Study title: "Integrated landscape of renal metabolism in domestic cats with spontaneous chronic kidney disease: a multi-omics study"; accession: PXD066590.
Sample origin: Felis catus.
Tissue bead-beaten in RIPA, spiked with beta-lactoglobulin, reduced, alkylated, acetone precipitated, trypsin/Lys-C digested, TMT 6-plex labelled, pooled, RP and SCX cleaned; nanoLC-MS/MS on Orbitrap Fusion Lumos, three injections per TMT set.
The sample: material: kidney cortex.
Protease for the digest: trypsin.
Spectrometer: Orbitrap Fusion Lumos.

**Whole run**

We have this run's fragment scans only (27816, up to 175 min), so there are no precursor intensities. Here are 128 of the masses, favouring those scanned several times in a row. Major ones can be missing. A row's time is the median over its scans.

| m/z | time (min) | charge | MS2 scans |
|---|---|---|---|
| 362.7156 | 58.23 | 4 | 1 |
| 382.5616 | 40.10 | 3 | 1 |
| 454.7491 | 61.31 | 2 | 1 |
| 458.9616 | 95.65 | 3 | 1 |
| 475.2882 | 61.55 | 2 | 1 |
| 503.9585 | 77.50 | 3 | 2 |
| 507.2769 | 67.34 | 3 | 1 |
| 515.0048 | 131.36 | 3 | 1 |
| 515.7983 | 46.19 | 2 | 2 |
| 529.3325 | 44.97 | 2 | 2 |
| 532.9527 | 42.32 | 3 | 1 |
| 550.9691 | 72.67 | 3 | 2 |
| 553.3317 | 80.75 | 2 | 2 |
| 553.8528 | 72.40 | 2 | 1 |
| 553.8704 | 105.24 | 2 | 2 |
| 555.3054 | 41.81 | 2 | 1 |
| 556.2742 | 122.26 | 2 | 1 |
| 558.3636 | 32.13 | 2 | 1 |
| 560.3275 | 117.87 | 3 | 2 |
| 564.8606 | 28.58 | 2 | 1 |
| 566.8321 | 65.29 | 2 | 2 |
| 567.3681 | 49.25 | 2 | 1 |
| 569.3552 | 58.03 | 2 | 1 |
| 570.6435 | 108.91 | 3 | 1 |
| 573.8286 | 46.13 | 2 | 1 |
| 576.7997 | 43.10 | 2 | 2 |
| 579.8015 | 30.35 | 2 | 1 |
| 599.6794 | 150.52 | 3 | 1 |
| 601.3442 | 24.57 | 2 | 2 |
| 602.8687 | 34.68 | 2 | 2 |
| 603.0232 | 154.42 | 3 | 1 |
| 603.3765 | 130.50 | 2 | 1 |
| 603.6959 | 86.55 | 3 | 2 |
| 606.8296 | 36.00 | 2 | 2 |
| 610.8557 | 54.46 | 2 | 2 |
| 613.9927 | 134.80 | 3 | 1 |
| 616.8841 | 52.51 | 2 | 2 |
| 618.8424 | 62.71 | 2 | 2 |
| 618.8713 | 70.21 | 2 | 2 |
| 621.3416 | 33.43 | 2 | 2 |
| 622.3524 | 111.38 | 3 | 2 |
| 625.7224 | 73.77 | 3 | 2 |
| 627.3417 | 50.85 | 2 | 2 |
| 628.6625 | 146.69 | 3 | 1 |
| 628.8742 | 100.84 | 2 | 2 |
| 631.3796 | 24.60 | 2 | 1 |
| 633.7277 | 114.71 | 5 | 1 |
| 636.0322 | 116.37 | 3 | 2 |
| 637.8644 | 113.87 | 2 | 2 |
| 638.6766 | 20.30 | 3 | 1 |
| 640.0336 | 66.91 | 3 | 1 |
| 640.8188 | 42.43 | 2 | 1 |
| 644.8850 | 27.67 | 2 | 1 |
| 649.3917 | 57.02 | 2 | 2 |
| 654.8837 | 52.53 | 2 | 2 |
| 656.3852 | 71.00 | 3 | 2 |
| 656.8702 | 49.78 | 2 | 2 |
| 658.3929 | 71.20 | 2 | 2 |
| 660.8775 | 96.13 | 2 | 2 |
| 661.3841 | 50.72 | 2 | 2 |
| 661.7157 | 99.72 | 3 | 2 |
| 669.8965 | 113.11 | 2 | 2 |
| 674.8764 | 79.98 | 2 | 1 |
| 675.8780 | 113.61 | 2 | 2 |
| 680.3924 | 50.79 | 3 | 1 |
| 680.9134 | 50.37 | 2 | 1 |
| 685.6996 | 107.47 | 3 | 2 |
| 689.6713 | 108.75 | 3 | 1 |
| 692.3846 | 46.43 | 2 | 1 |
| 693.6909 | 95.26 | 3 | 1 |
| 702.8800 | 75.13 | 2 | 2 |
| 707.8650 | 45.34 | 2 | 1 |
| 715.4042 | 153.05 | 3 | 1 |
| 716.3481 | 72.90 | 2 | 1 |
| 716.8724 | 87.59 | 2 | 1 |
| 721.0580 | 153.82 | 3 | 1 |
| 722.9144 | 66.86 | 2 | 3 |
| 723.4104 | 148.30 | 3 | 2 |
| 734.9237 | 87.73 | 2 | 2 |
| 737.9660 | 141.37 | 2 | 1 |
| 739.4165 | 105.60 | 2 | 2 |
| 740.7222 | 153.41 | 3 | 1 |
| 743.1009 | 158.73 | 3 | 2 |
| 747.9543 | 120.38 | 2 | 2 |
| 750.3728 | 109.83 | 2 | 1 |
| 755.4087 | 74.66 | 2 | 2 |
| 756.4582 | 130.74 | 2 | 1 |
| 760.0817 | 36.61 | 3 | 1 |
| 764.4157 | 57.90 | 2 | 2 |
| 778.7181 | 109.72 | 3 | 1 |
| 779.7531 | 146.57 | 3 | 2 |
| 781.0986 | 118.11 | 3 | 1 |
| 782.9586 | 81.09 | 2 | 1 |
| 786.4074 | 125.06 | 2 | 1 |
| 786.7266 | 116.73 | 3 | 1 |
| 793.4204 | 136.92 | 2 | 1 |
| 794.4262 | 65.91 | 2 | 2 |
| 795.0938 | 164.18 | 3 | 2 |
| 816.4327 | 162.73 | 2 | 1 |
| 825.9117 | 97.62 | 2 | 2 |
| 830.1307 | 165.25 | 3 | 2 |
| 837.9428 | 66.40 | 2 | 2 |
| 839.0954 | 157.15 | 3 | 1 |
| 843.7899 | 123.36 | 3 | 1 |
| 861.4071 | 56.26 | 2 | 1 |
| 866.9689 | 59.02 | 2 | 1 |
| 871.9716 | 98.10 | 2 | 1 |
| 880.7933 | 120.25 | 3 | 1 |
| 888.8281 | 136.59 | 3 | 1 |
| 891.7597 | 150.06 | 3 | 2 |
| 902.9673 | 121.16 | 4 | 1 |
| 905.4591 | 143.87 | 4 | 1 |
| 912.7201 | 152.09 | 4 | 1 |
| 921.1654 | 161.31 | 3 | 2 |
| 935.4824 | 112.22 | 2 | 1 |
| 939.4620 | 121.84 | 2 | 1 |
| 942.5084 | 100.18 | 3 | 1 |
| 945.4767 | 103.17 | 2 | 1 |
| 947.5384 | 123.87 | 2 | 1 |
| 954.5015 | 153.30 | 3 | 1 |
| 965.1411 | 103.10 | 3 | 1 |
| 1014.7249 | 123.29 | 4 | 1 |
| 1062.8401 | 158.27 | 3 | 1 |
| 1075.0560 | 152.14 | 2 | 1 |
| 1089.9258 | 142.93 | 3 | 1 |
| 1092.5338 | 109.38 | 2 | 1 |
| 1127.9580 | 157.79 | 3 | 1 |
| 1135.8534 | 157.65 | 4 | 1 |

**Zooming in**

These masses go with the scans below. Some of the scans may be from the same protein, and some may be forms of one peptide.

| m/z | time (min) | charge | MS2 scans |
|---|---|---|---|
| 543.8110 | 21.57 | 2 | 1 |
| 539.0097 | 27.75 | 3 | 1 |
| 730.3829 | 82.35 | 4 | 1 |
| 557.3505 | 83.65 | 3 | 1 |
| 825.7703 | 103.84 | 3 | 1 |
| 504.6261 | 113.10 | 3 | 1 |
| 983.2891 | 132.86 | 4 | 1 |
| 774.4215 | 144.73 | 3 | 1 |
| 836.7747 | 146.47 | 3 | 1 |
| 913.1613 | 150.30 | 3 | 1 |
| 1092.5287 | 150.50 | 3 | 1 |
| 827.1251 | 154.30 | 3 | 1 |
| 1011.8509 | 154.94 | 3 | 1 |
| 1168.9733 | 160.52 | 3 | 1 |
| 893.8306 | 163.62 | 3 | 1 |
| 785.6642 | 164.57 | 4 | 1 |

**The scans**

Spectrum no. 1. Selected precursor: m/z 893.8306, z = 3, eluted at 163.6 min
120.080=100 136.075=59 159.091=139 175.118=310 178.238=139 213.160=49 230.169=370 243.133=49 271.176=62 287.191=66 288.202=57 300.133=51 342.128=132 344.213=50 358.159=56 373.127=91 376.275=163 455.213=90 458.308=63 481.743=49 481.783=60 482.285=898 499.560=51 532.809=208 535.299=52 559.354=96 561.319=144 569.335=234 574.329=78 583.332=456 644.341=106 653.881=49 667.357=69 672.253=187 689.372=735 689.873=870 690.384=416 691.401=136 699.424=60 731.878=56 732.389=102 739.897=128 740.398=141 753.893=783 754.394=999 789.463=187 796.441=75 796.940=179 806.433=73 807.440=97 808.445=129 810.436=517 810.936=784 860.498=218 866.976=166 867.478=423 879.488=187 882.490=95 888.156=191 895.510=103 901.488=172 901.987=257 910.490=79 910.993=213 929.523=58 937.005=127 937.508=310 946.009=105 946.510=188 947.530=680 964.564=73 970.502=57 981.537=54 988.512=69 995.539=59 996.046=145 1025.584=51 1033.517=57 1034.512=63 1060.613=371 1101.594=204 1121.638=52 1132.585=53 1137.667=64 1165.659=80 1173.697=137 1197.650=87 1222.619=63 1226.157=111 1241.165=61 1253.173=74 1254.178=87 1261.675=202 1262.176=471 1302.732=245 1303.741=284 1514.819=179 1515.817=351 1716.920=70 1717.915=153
Annotation:
120.080 → immonium F
175.118 → y1
213.160 → int(VL)
230.169 → whole tag
243.133 → int(EL)
271.176 → y2-NH3
287.191 → b1
288.202 → y2
342.128 → int(PDE)
344.213 → b2
358.159 → int(DEL)
455.213 → int(PDEL)
458.308 → y4
482.285 → b5 2+
532.809 → b6 2+
559.354 → y5
574.329 → b7-H2O 2+
583.332 → b7 2+
689.372 → b9 2+
689.873 → b9 2+ 13C
753.893 → b10 2+
754.394 → b10 2+ 13C
789.463 → y7
810.436 → b11 2+
810.936 → b11 2+ 13C
860.498 → y8
866.976 → b12 2+
888.156 → precursor-NH3 3+
901.488 → b13-H2O 2+
901.987 → b13-NH3 2+
910.490 → b13 2+
929.523 → y9-H2O
937.005 → b14-H2O 2+
946.009 → b14 2+
946.510 → b14 2+ 13C
947.530 → y9
995.539 → b15 2+
1060.613 → y10
1137.667 → a7
1165.659 → b7
1173.697 → y11
1253.173 → b20 2+
1302.732 → y12
1303.741 → y12 13C
1514.819 → y14
1716.920 → y16
Sequence: (tmt)-GGFK(tmt)DTTPDELLSAVMTAVLR 99%
From: Acetyl-CoA acyltransferase 1 (ACAA1, A0ABI7WP67)

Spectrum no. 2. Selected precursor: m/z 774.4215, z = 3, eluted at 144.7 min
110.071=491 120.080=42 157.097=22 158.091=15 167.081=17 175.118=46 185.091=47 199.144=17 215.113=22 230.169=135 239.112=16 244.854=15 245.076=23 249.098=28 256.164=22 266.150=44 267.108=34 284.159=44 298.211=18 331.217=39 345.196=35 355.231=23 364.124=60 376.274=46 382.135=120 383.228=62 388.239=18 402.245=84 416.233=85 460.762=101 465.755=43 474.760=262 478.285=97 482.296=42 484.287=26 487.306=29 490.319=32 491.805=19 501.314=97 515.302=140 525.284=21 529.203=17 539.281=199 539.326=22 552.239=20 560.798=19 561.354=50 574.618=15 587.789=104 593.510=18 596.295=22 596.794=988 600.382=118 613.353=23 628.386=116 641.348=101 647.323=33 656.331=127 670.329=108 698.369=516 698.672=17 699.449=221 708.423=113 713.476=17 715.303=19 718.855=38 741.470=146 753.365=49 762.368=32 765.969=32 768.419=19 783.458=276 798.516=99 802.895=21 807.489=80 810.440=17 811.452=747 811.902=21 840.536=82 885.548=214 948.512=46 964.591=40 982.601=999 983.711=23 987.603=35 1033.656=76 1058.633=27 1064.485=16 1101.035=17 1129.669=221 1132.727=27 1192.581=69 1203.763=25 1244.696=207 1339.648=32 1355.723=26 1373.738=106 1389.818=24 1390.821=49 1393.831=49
Annotation:
110.071 → immonium H
120.080 → immonium F
157.097 → int(VG)
158.091 → y1-NH3
167.081 → int(PS-H2O)
175.118 → y1
185.091 → int(PS)
199.144 → int(VV)
215.113 → y2-NH3
230.169 → whole tag
239.112 → int(HE-CO)
245.076 → int(ED)
249.098 → int(HE-H2O)
256.164 → int(VVG)
266.150 → int(PSV-H2O)
267.108 → int(HE)
284.159 → int(PSV)
298.211 → int(VVV)
331.217 → b1
355.231 → int(VVVG)
364.124 → int(HED-H2O)
382.135 → int(HED)
383.228 → int(PSVV)
402.245 → y4
465.755 → b6-H2O 2+
474.760 → b6 2+
478.285 → b2
482.296 → int(PSVVV)
484.287 → y5-NH3
491.805 → y10 2+
501.314 → y5
529.203 → int(HEDF)
539.281 → b7 2+
587.789 → b8-H2O 2+
596.794 → b8 2+
600.382 → y6
613.353 → a3
641.348 → b3
670.329 → b9 2+
698.369 → b4
699.449 → y7
718.855 → b10 2+
753.365 → b11-H2O 2+
762.368 → b11 2+
768.419 → precursor-H2O 3+
783.458 → a5
798.516 → y8
802.895 → b12-H2O 2+
811.452 → b5
811.902 → b12 2+
885.548 → y9
948.512 → b6
964.591 → y10-H2O
982.601 → y10
1129.669 → y11
1192.581 → b8
1244.696 → y12
1339.648 → b9
1355.723 → y13-H2O
1373.738 → y13
Sequence: (tmt)-TFYGLHEDFPSVVVVGLGR 99%
From: Cytosol aminopeptidase (LAP3, A0ABI7ZFA4)

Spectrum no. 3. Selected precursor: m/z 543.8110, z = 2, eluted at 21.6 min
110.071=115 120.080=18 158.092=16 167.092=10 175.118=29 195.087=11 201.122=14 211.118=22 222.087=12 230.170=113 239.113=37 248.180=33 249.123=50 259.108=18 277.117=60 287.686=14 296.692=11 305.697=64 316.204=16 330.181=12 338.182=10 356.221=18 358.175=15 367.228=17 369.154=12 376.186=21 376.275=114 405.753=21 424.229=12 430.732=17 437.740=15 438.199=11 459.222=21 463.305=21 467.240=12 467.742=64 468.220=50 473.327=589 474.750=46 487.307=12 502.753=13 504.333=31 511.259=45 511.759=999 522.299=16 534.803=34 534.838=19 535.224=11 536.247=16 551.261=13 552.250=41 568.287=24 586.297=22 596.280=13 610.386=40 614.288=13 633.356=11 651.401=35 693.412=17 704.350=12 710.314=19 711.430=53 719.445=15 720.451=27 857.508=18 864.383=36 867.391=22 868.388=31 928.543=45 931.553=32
Annotation:
110.071 → immonium H
120.080 → immonium F
230.170 → whole tag
249.123 → a2
259.108 → b2-H2O
277.117 → b2
338.182 → int(VTH)
356.221 → y4 2+
358.175 → b3-H2O
376.186 → b3
376.275 → y1
405.753 → y5 2+
459.222 → b4-H2O
473.327 → y2
534.803 → precursor-H2O 2+
586.297 → a5
596.280 → b5-H2O
610.386 → y3
614.288 → b5
711.430 → y4
Sequence: EFVTHPK(tmt) 98%
From: Cytosol aminopeptidase (LAP3, A0ABI7ZFA4)

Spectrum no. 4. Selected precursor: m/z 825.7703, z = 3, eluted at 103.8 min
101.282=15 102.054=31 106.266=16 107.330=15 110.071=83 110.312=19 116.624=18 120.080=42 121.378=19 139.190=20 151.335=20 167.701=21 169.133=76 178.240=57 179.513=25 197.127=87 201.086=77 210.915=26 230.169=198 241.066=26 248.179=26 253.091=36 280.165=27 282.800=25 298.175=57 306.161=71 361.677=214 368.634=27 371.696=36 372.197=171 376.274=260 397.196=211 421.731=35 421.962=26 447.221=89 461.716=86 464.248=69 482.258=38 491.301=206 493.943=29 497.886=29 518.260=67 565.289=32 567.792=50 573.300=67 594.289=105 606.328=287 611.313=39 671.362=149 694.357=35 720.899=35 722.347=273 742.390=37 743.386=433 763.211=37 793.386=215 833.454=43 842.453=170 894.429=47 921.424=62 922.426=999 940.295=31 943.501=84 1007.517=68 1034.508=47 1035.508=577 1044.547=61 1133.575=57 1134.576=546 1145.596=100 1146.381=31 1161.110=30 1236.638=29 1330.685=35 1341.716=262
Annotation:
102.054 → immonium E
110.071 → immonium H
120.080 → immonium F
169.133 → int(VP-CO)
197.127 → int(VP)
201.086 → int(AE)
230.169 → whole tag
253.091 → int(HD)
280.165 → int(PVT-H2O)
298.175 → int(PVT)
372.197 → y4 2+
376.274 → y1
421.731 → y5 2+
447.221 → b2
491.301 → y2
573.300 → y8 2+
594.289 → b3
606.328 → y3
671.362 → y10 2+
694.357 → a4
720.899 → y11 2+
722.347 → b4
743.386 → y4
793.386 → b5
842.453 → y5
894.429 → a6
922.426 → b6
943.501 → y6
1007.517 → a7
1035.508 → b7
1044.547 → y7
1134.576 → b8
1145.596 → y8
1341.716 → y10
Sequence: (tmt)-GC(cam)FQAEIVPVTTTVHDDK(tmt) 99%
From: Acetyl-CoA acyltransferase 1 (ACAA1, A0ABI7WP67)

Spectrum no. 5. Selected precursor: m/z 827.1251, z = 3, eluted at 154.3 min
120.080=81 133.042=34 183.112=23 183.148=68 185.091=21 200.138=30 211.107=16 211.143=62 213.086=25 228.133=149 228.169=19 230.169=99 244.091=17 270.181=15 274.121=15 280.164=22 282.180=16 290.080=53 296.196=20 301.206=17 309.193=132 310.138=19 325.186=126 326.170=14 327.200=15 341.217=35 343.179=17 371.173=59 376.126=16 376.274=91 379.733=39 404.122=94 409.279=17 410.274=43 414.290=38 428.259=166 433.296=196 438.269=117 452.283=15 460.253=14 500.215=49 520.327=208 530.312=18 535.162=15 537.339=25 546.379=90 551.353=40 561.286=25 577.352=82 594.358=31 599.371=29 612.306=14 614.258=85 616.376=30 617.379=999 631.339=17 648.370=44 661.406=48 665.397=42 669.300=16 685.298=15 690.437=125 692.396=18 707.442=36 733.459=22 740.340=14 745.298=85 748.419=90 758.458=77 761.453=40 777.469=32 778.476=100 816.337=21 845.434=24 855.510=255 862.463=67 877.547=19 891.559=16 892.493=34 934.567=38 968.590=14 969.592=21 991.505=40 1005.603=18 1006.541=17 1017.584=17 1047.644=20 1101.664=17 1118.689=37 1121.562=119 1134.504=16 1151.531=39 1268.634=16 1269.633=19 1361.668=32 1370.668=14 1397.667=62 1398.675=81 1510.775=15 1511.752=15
Annotation:
133.042 → immonium C(cam)
183.148 → int(LP-CO)
185.091 → int(PS)
200.138 → a2
211.107 → b2-NH3
211.143 → int(LP)
228.133 → b2
230.169 → whole tag
244.091 → int(EN)
270.181 → int(IVG)
274.121 → int(LC(cam))
282.180 → int(LAP)
290.080 → int(C(cam)E)
309.193 → y4 2+
325.186 → int(NLP)
327.200 → int(NIV)
341.217 → b3
371.173 → int(PLC(cam))
376.274 → y1
404.122 → int(C(cam)EN)
410.274 → a4
433.296 → y2
438.269 → b4
500.215 → int(PLC(cam)E)
520.327 → y3
535.162 → int(C(cam)ENM)
537.339 → int(PINIV)
551.353 → b5
594.358 → int(PINIVG)
599.371 → y4-H2O
614.258 → int(PLC(cam)EN)
617.379 → y4
648.370 → b6-NH3
665.397 → b6
745.298 → int(PLC(cam)ENM)
748.419 → y5
761.453 → b7-NH3
778.476 → b7
845.434 → y6-NH3
862.463 → y6
877.547 → b8
934.567 → b9
991.505 → y7
1047.644 → b10
1101.664 → b11-NH3
1118.689 → b11
1134.504 → y8-NH3
1151.531 → y8
1361.668 → y10
Sequence: LNLPINIVGLAPLC(cam)ENMPSGK(tmt) 99%
From: Cytosol aminopeptidase (LAP3, A0ABI7ZFA4)

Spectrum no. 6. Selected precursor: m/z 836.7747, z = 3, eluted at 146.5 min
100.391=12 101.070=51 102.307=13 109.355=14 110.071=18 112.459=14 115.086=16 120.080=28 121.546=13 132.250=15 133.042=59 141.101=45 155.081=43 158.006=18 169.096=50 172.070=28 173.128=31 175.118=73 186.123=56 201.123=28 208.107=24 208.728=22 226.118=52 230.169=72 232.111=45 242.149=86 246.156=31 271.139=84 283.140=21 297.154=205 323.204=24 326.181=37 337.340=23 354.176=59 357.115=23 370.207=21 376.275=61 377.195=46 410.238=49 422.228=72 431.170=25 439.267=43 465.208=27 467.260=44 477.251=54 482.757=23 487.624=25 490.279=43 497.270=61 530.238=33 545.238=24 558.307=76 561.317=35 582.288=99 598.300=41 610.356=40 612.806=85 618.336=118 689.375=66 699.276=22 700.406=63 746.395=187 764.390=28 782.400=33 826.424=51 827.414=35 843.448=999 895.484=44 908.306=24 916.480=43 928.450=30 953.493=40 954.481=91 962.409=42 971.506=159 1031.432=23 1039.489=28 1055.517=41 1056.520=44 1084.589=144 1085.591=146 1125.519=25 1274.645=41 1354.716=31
Annotation:
101.070 → immonium Q
133.042 → immonium C(cam)
141.101 → int(PA-CO)
155.081 → int(PG)
169.096 → int(PA)
172.070 → int(GN)
173.128 → a2
175.118 → y1
201.123 → b2
226.118 → int(QP)
242.149 → int(QL)
246.156 → y2
271.139 → int(VGN)
283.140 → int(QPG)
297.154 → int(PAQ)
354.176 → int(QPGA)
370.207 → int(AQLG)
377.195 → y3
410.238 → int(PAQL)
422.228 → y9 2+
431.170 → int(C(cam)VGN)
467.260 → int(PAQLG)
490.279 → y4
497.270 → b5
561.317 → y5
582.288 → int(PAQLGD)
610.356 → b6
618.336 → y6
689.375 → y7
746.395 → y8
764.390 → b8-H2O
782.400 → b8
826.424 → y9-NH3
843.448 → y9
895.484 → b9
954.481 → y10-NH3
971.506 → y10
1055.517 → b10
1056.520 → b10 13C
1084.589 → y11
1085.591 → y11 13C
1354.716 → y14
Sequence: LSPAQLGDIC(cam)VGNVLQPGAGAIMAR 99%
From: Acetyl-CoA acyltransferase 1 (ACAA1, A0ABI7WP67)

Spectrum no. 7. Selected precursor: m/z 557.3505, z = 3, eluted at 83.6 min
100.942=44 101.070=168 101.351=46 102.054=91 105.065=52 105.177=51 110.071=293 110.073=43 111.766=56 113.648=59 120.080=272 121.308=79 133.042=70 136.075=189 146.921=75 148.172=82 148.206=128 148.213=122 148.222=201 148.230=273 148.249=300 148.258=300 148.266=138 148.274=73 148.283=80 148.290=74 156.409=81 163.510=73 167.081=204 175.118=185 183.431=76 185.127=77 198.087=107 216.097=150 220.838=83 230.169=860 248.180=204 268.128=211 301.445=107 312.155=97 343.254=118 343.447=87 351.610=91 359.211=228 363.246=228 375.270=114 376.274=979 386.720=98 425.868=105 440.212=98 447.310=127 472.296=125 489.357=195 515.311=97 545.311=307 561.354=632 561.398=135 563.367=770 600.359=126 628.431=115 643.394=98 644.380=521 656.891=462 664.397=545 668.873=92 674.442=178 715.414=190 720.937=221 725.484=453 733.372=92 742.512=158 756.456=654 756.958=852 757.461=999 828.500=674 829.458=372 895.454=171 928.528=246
Annotation:
230.169 → whole tag
343.254 → b1
363.246 → y4-NH3 2+
376.274 → y1
545.311 → b3
563.367 → y9 2+
628.431 → y3-NH3
664.397 → y11 2+
715.414 → b5
725.484 → y4-NH3
742.512 → y4
829.458 → b7
928.528 → b8
Sequence: (tmt)-ISDLGGGVPLRK(tmt) 99%
From: Protein-serine/threonine kinase (PDK3, A0ABI7YB08)

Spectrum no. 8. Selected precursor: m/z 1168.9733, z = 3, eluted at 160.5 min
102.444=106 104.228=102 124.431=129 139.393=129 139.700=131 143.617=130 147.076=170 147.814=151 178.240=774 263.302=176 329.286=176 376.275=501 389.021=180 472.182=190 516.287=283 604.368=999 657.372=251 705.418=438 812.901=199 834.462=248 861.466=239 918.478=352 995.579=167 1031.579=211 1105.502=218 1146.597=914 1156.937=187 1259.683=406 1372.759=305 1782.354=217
Annotation:
376.275 → y1
516.287 → y7-NH3 2+
604.368 → y3
657.372 → b4
705.418 → y4
834.462 → y5
861.466 → b6
918.478 → b7
1031.579 → b8
1146.597 → b9
1259.683 → b10
1372.759 → b11
Sequence: (tmt)-AVEQFGGIDILVNNASAISLTNTLETPMK(tmt) 90%
From: Hydroxysteroid dehydrogenase-like protein 2 (HSDL2, A0ABI7WY11)

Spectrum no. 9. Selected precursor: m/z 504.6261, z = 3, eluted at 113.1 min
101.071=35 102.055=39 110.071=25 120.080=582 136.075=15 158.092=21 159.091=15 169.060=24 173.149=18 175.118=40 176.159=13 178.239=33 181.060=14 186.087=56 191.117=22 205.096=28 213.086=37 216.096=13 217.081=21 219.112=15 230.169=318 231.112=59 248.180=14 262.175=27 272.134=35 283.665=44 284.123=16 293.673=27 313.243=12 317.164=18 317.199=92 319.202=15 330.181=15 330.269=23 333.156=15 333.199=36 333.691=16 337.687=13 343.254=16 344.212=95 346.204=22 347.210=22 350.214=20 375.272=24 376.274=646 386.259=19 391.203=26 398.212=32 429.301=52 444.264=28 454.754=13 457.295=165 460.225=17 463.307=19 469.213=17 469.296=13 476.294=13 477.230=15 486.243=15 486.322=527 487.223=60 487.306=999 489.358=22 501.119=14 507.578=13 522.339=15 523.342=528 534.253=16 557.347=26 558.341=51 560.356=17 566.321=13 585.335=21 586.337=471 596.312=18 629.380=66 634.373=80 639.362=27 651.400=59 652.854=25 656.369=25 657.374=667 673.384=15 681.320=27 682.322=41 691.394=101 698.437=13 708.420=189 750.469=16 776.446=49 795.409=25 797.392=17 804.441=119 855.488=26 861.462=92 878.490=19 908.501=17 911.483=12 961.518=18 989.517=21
Annotation:
101.071 → immonium Q
102.055 → immonium E
120.080 → immonium F
158.092 → int(GQ-CO)
186.087 → int(GQ)
191.117 → int(AF-CO)
205.096 → int(FG)
219.112 → int(AF)
230.169 → whole tag
262.175 → y2 2+
333.156 → int(FGQ)
344.212 → b1
346.204 → y4-NH3 2+
376.274 → y1
429.301 → a2
457.295 → b2
523.342 → y2
558.341 → a3
586.337 → b3
629.380 → a4
634.373 → y3-NH3
639.362 → b4-H2O
651.400 → y3
657.374 → b4
691.394 → y4-NH3
708.420 → y4
776.446 → a5
804.441 → b5
855.488 → y5
861.462 → b6
989.517 → b7
Sequence: (tmt)-NIEAFGQFK(tmt) 99%
From: Complement component C9 (C9, A0ABI8A5A3)

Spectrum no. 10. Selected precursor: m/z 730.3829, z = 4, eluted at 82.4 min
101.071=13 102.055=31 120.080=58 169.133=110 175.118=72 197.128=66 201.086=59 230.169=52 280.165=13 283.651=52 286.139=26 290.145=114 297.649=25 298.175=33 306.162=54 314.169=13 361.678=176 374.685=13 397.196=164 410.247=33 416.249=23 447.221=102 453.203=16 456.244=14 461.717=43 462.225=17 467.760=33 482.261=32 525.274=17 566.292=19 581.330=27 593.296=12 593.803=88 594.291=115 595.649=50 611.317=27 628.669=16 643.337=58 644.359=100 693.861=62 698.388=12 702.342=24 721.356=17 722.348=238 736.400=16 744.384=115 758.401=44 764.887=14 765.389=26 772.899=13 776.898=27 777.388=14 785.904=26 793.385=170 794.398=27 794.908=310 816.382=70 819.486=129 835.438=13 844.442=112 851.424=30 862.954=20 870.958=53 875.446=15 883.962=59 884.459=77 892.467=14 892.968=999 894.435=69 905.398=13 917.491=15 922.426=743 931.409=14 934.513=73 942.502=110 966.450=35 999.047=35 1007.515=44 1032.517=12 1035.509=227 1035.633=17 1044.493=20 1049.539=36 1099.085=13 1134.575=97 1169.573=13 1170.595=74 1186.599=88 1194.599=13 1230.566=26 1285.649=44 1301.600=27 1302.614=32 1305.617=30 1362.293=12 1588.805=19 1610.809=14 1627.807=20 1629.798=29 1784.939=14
Relative to scan 4, the neutral mass is about 443.21 Da heavier. The peaks in common include scan 4's b2, b3, b4, b5, b6, b7 and b8. Shifted by that mass, divided by the ion's charge: scan 4's y1 to 819.486 (y5 here), y2 to 934.513 (y6 here), y3 to 1049.539 (y7 here), y4 to 1186.599 (y8 here), y4 2+ to 593.803 (y8 2+ here).
Annotation:
101.071 → immonium Q
102.055 → immonium E
120.080 → immonium F
169.133 → int(VP-CO)
175.118 → y1
197.128 → int(VP)
201.086 → int(AE)
230.169 → whole tag
280.165 → int(PVT-H2O)
298.175 → int(PVT)
314.169 → int(AEI)
410.247 → y5 2+
447.221 → b2
462.225 → y4
467.760 → y6 2+
525.274 → y7 2+
566.292 → a3
593.803 → y8 2+
594.291 → b3
595.649 → y14 3+
628.669 → y15 3+
643.337 → y9 2+
693.861 → y10 2+
722.348 → b4
744.384 → y11 2+
765.389 → a5
785.904 → y12-H2O 2+
793.385 → b5
794.908 → y12 2+
819.486 → y5
835.438 → y13-H2O 2+
844.442 → y13 2+
883.962 → y14-H2O 2+
884.459 → y14-NH3 2+
892.968 → y14 2+
894.435 → a6
905.398 → b6-NH3
917.491 → y6-NH3
922.426 → b6
934.513 → y6
942.502 → y15 2+
999.047 → y16 2+
1007.515 → a7
1032.517 → y7-NH3
1035.509 → b7
1049.539 → y7
1099.085 → y18 2+
1134.575 → b8
1169.573 → y8-NH3
1186.599 → y8
1588.805 → y12
1784.939 → y14
Sequence: (tmt)-GC(cam)FQAEIVPVTTTVHDDK(tmt)GTER 99%
From: Acetyl-CoA acyltransferase 1 (ACAA1, A0ABI7WP67)

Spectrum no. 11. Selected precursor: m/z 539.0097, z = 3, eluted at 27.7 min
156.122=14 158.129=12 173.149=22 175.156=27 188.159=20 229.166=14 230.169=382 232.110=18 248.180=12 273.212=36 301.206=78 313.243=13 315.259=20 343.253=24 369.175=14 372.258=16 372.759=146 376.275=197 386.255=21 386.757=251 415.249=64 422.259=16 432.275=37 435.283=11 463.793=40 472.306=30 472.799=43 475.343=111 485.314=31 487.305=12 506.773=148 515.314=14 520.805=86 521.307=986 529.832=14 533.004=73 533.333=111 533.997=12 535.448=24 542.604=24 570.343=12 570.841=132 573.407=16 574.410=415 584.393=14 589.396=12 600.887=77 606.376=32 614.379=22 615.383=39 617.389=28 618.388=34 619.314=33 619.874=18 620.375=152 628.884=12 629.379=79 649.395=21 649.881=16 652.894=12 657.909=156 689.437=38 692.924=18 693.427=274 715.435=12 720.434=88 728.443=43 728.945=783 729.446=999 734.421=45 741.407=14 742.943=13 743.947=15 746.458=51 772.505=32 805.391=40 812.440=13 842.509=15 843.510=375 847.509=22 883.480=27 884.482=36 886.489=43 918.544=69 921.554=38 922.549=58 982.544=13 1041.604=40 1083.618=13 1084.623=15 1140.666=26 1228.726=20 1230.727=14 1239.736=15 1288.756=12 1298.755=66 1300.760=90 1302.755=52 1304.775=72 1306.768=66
Annotation:
230.169 → whole tag
273.212 → a1
301.206 → b1
369.175 → int(PGDV)
376.275 → y1
386.757 → b3 2+
415.249 → b2
422.259 → y6 2+
435.283 → b4 2+
463.793 → b5 2+
472.306 → int(NK(tmt))
475.343 → y2
521.307 → b6 2+
533.004 → precursor-H2O 3+
533.333 → precursor-NH3 3+
570.841 → b7 2+
574.410 → y3
600.887 → y7 2+
620.375 → b8 2+
649.395 → y8-NH3 2+
657.909 → y8 2+
689.437 → y4
728.443 → y5-H2O
746.458 → y5
772.505 → b3
843.510 → y6
1041.604 → b6
1140.666 → b7
1239.736 → b8
Sequence: (tmt)-ANK(tmt)PGDVVK(tmt) 99%
From: Cytosol aminopeptidase (LAP3, A0ABI7ZFA4)

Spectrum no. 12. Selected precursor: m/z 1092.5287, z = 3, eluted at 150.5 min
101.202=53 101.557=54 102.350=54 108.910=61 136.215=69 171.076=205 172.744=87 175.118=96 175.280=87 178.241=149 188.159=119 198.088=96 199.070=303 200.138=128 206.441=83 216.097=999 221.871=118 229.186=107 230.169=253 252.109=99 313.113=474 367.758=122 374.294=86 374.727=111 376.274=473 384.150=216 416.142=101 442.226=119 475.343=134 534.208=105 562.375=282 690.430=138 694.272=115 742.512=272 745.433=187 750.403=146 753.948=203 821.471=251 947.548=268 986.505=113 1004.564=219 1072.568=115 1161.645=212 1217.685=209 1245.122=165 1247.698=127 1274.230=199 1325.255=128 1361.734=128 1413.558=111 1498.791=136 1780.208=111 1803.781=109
Annotation: nothing assigned
Sequence: no reliable match

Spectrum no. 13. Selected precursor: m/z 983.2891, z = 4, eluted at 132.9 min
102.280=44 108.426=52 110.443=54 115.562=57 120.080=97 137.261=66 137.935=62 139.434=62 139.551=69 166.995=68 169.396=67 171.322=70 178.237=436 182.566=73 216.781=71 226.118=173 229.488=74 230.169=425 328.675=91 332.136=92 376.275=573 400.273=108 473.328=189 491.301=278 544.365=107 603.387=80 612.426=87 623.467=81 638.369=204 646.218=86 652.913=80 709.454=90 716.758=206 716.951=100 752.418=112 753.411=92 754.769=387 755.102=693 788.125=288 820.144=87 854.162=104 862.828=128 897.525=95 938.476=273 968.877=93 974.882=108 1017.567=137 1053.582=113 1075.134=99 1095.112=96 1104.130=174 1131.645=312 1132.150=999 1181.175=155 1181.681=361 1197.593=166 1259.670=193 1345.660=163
Annotation:
120.080 → immonium F
230.169 → whole tag
376.275 → y1
400.273 → b2
491.301 → y2
612.426 → b4
638.369 → y3
752.418 → y4
754.769 → b14 3+
755.102 → b14 3+ 13C
820.144 → b16 3+
862.828 → b17 3+
938.476 → y6
1131.645 → b14 2+
1181.175 → b15 2+
1181.681 → b15 2+ 13C
1197.593 → y9
Sequence: (tmt)-GLVLGIYNK(tmt)EK(tmt)EDDVPQFTSAGENFDK(tmt) 90%
From: Cytosol aminopeptidase (LAP3, A0ABI7ZFA4)

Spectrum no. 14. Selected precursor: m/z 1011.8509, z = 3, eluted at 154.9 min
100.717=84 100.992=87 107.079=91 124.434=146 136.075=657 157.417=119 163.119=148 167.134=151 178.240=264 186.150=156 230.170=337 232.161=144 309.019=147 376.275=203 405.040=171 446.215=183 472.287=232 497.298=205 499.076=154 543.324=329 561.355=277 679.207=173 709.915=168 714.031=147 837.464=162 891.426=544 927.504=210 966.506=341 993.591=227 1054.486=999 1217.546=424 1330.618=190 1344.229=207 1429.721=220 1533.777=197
Annotation:
136.075 → immonium Y
230.170 → whole tag
376.275 → y1
561.355 → y3
837.464 → y5
891.426 → b5
966.506 → y6
1054.486 → b6
1217.546 → b7
1330.618 → b8
1429.721 → b9
1533.777 → y11
Sequence: (tmt)-MLC(cam)EQYYLVAPELEVEEFNAK(tmt) 99%
From: Protein-serine/threonine kinase (PDK3, A0ABI7YB08)

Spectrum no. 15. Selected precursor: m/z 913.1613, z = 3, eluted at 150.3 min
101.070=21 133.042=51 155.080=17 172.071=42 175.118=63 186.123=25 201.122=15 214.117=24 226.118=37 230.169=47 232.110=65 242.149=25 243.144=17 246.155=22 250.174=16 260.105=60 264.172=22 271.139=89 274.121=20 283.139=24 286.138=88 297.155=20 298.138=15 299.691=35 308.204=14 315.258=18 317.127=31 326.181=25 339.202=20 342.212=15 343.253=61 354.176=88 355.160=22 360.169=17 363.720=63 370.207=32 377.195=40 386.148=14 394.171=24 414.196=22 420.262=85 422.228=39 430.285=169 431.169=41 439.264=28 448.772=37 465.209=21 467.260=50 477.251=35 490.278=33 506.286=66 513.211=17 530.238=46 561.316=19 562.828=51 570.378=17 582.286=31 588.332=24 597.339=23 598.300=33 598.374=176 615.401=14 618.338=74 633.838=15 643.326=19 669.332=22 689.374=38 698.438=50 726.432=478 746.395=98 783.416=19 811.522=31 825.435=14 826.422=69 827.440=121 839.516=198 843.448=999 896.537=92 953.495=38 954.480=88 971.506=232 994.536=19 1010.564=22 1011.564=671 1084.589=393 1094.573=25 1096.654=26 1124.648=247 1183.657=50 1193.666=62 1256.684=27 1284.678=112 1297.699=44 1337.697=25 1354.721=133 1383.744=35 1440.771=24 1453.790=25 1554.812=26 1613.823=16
Against scan 6, the neutral mass is about 229.16 Da heavier. Shared peaks include scan 6's y6, y7, y8, y9, y9 2+, y10, y11 and y14. Shifted by that mass: scan 6's b2 to 430.285, b5 to 726.432, b6 to 839.516, b8 to 1011.564, b9 to 1124.648.
Annotation:
101.070 → immonium Q
133.042 → immonium C(cam)
155.080 → int(PG)
172.071 → int(GN)
175.118 → y1
186.123 → int(NV-CO)
214.117 → int(NV)
226.118 → int(QP)
230.169 → whole tag
232.110 → int(C(cam)V-CO)
242.149 → int(QL)
246.155 → y2
260.105 → int(C(cam)V)
271.139 → int(VGN)
274.121 → int(IC(cam))
283.139 → int(QPG)
286.138 → int(LGD)
297.155 → int(PAQ)
315.258 → a1
317.127 → int(C(cam)VG)
339.202 → int(LQP)
343.253 → b1
354.176 → int(QPGA)
360.169 → y3-NH3
370.207 → int(AQLG)
377.195 → y3
414.196 → int(QLGD)
422.228 → y9 2+
430.285 → b2
431.169 → int(C(cam)VGN)
467.260 → int(PAQLG)
490.278 → y4
561.316 → y5
570.378 → a4
582.286 → int(PAQLGD)
598.374 → b4
618.338 → y6
689.374 → y7
698.438 → a5
726.432 → b5
746.395 → y8
811.522 → a6
826.422 → y9-NH3
839.516 → b6
843.448 → y9
896.537 → b7
954.480 → y10-NH3
971.506 → y10
994.536 → b8-NH3
1011.564 → b8
1084.589 → y11
1096.654 → a9
1124.648 → b9
1183.657 → y12
1256.684 → a10
1284.678 → b10
1297.699 → y13
1337.697 → y14-NH3
1354.721 → y14
1383.744 → b11
1440.771 → b12
1453.790 → y15
1554.812 → b13
1613.823 → y16
Sequence: (tmt)-LSPAQLGDIC(cam)VGNVLQPGAGAIMAR 99%
From: Acetyl-CoA acyltransferase 1 (ACAA1, A0ABI7WP67)

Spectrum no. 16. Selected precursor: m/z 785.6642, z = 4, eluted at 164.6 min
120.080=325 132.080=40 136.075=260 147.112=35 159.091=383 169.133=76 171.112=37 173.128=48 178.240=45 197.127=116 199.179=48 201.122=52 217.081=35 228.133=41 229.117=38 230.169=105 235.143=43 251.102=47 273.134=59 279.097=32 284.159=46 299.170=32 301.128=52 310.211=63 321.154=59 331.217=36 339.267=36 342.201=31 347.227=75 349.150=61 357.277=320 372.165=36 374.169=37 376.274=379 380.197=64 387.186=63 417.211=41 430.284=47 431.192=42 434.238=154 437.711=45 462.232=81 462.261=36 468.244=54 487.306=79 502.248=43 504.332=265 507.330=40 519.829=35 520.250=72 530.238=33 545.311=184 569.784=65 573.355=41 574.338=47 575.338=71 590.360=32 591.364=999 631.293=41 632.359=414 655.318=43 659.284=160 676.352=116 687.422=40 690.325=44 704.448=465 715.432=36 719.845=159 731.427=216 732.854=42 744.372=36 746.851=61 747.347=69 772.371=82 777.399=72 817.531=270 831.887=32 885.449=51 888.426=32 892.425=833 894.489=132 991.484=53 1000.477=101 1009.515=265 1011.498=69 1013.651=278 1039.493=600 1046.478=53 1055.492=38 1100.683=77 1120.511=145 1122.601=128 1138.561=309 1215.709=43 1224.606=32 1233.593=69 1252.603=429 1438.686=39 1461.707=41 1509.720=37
Annotation:
120.080 → immonium F
159.091 → immonium W
169.133 → int(PV-CO)
173.128 → int(SL-CO)
197.127 → int(PV)
201.122 → int(SL)
217.081 → int(TD)
228.133 → int(LN)
230.169 → whole tag
273.134 → int(NW-CO)
284.159 → int(SPV)
301.128 → int(NW)
310.211 → int(PVL)
331.217 → b1
372.165 → int(NWA)
376.274 → y1
430.284 → b2
487.306 → y2-NH3
504.332 → y2
507.330 → y7 2+
545.311 → b3
573.355 → y3-H2O
574.338 → y3-NH3
591.364 → y3
676.352 → b4
687.422 → y4-NH3
704.448 → y4
777.399 → b5
817.531 → y5
892.425 → b6
1011.498 → a7
1013.651 → y7
1039.493 → b7
1100.683 → y8
1138.561 → b8
1215.709 → y9
1224.606 → a9
1252.603 → b9
1438.686 → b10
1509.720 → b11
Sequence: (tmt)-TVDMTDFVNWATSLNDSPVLISQK(tmt) 99%
From: Complement component C9 (C9, A0ABI8A5A3)

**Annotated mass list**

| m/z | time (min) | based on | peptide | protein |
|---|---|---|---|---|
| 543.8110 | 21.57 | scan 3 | EFVTHPK(tmt) | LAP3 |
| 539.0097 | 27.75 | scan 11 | (tmt)-ANK(tmt)PGDVVK(tmt) | LAP3 |
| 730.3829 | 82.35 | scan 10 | (tmt)-GC(cam)FQAEIVPVTTTVHDDK(tmt)GTER | ACAA1 |
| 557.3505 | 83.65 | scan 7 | (tmt)-ISDLGGGVPLRK(tmt) | PDK3 |
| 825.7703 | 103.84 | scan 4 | (tmt)-GC(cam)FQAEIVPVTTTVHDDK(tmt) | ACAA1 |
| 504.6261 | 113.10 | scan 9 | (tmt)-NIEAFGQFK(tmt) | Complement component C9 (A0ABI8A5A3) |
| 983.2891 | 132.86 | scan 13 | (tmt)-GLVLGIYNK(tmt)EK(tmt)EDDVPQFTSAGENFDK(tmt) | LAP3 |
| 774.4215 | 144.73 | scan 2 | (tmt)-TFYGLHEDFPSVVVVGLGR | LAP3 |
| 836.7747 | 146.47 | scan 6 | LSPAQLGDIC(cam)VGNVLQPGAGAIMAR | ACAA1 |
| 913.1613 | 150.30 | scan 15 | (tmt)-LSPAQLGDIC(cam)VGNVLQPGAGAIMAR | ACAA1 |
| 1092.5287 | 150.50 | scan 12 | unknown | - |
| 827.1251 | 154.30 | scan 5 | LNLPINIVGLAPLC(cam)ENMPSGK(tmt) | LAP3 |
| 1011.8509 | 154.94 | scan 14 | (tmt)-MLC(cam)EQYYLVAPELEVEEFNAK(tmt) | PDK3 |
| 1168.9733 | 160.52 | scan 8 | (tmt)-AVEQFGGIDILVNNASAISLTNTLETPMK(tmt) | HSDL2 |
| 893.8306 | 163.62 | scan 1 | (tmt)-GGFK(tmt)DTTPDELLSAVMTAVLR | ACAA1 |
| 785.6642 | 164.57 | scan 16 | (tmt)-TVDMTDFVNWATSLNDSPVLISQK(tmt) | Complement component C9 (A0ABI8A5A3) |

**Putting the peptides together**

- Scans 1, 4, 6, 10 and 15: 4 peptides of Acetyl-CoA acyltransferase 1 (ACAA1, A0ABI7WP67). These scans cover residues 56-76, 80-104 and 219-240 of its 426 residues.
- Scans 2, 3, 5, 11 and 13: 5 peptides of Cytosol aminopeptidase (LAP3, A0ABI7ZFA4). These scans cover residues 35-61, 85-103, 322-351 and 470-476 of its 519 residues.
- Scans 7 and 14: 2 peptides of Protein-serine/threonine kinase (PDK3, A0ABI7YB08). These scans cover residues 206-226 and 285-296 of its 415 residues.
- Scans 9 and 16: 2 peptides of Complement component C9 (C9, A0ABI8A5A3). These scans cover residues 66-74 and 454-477 of its 562 residues.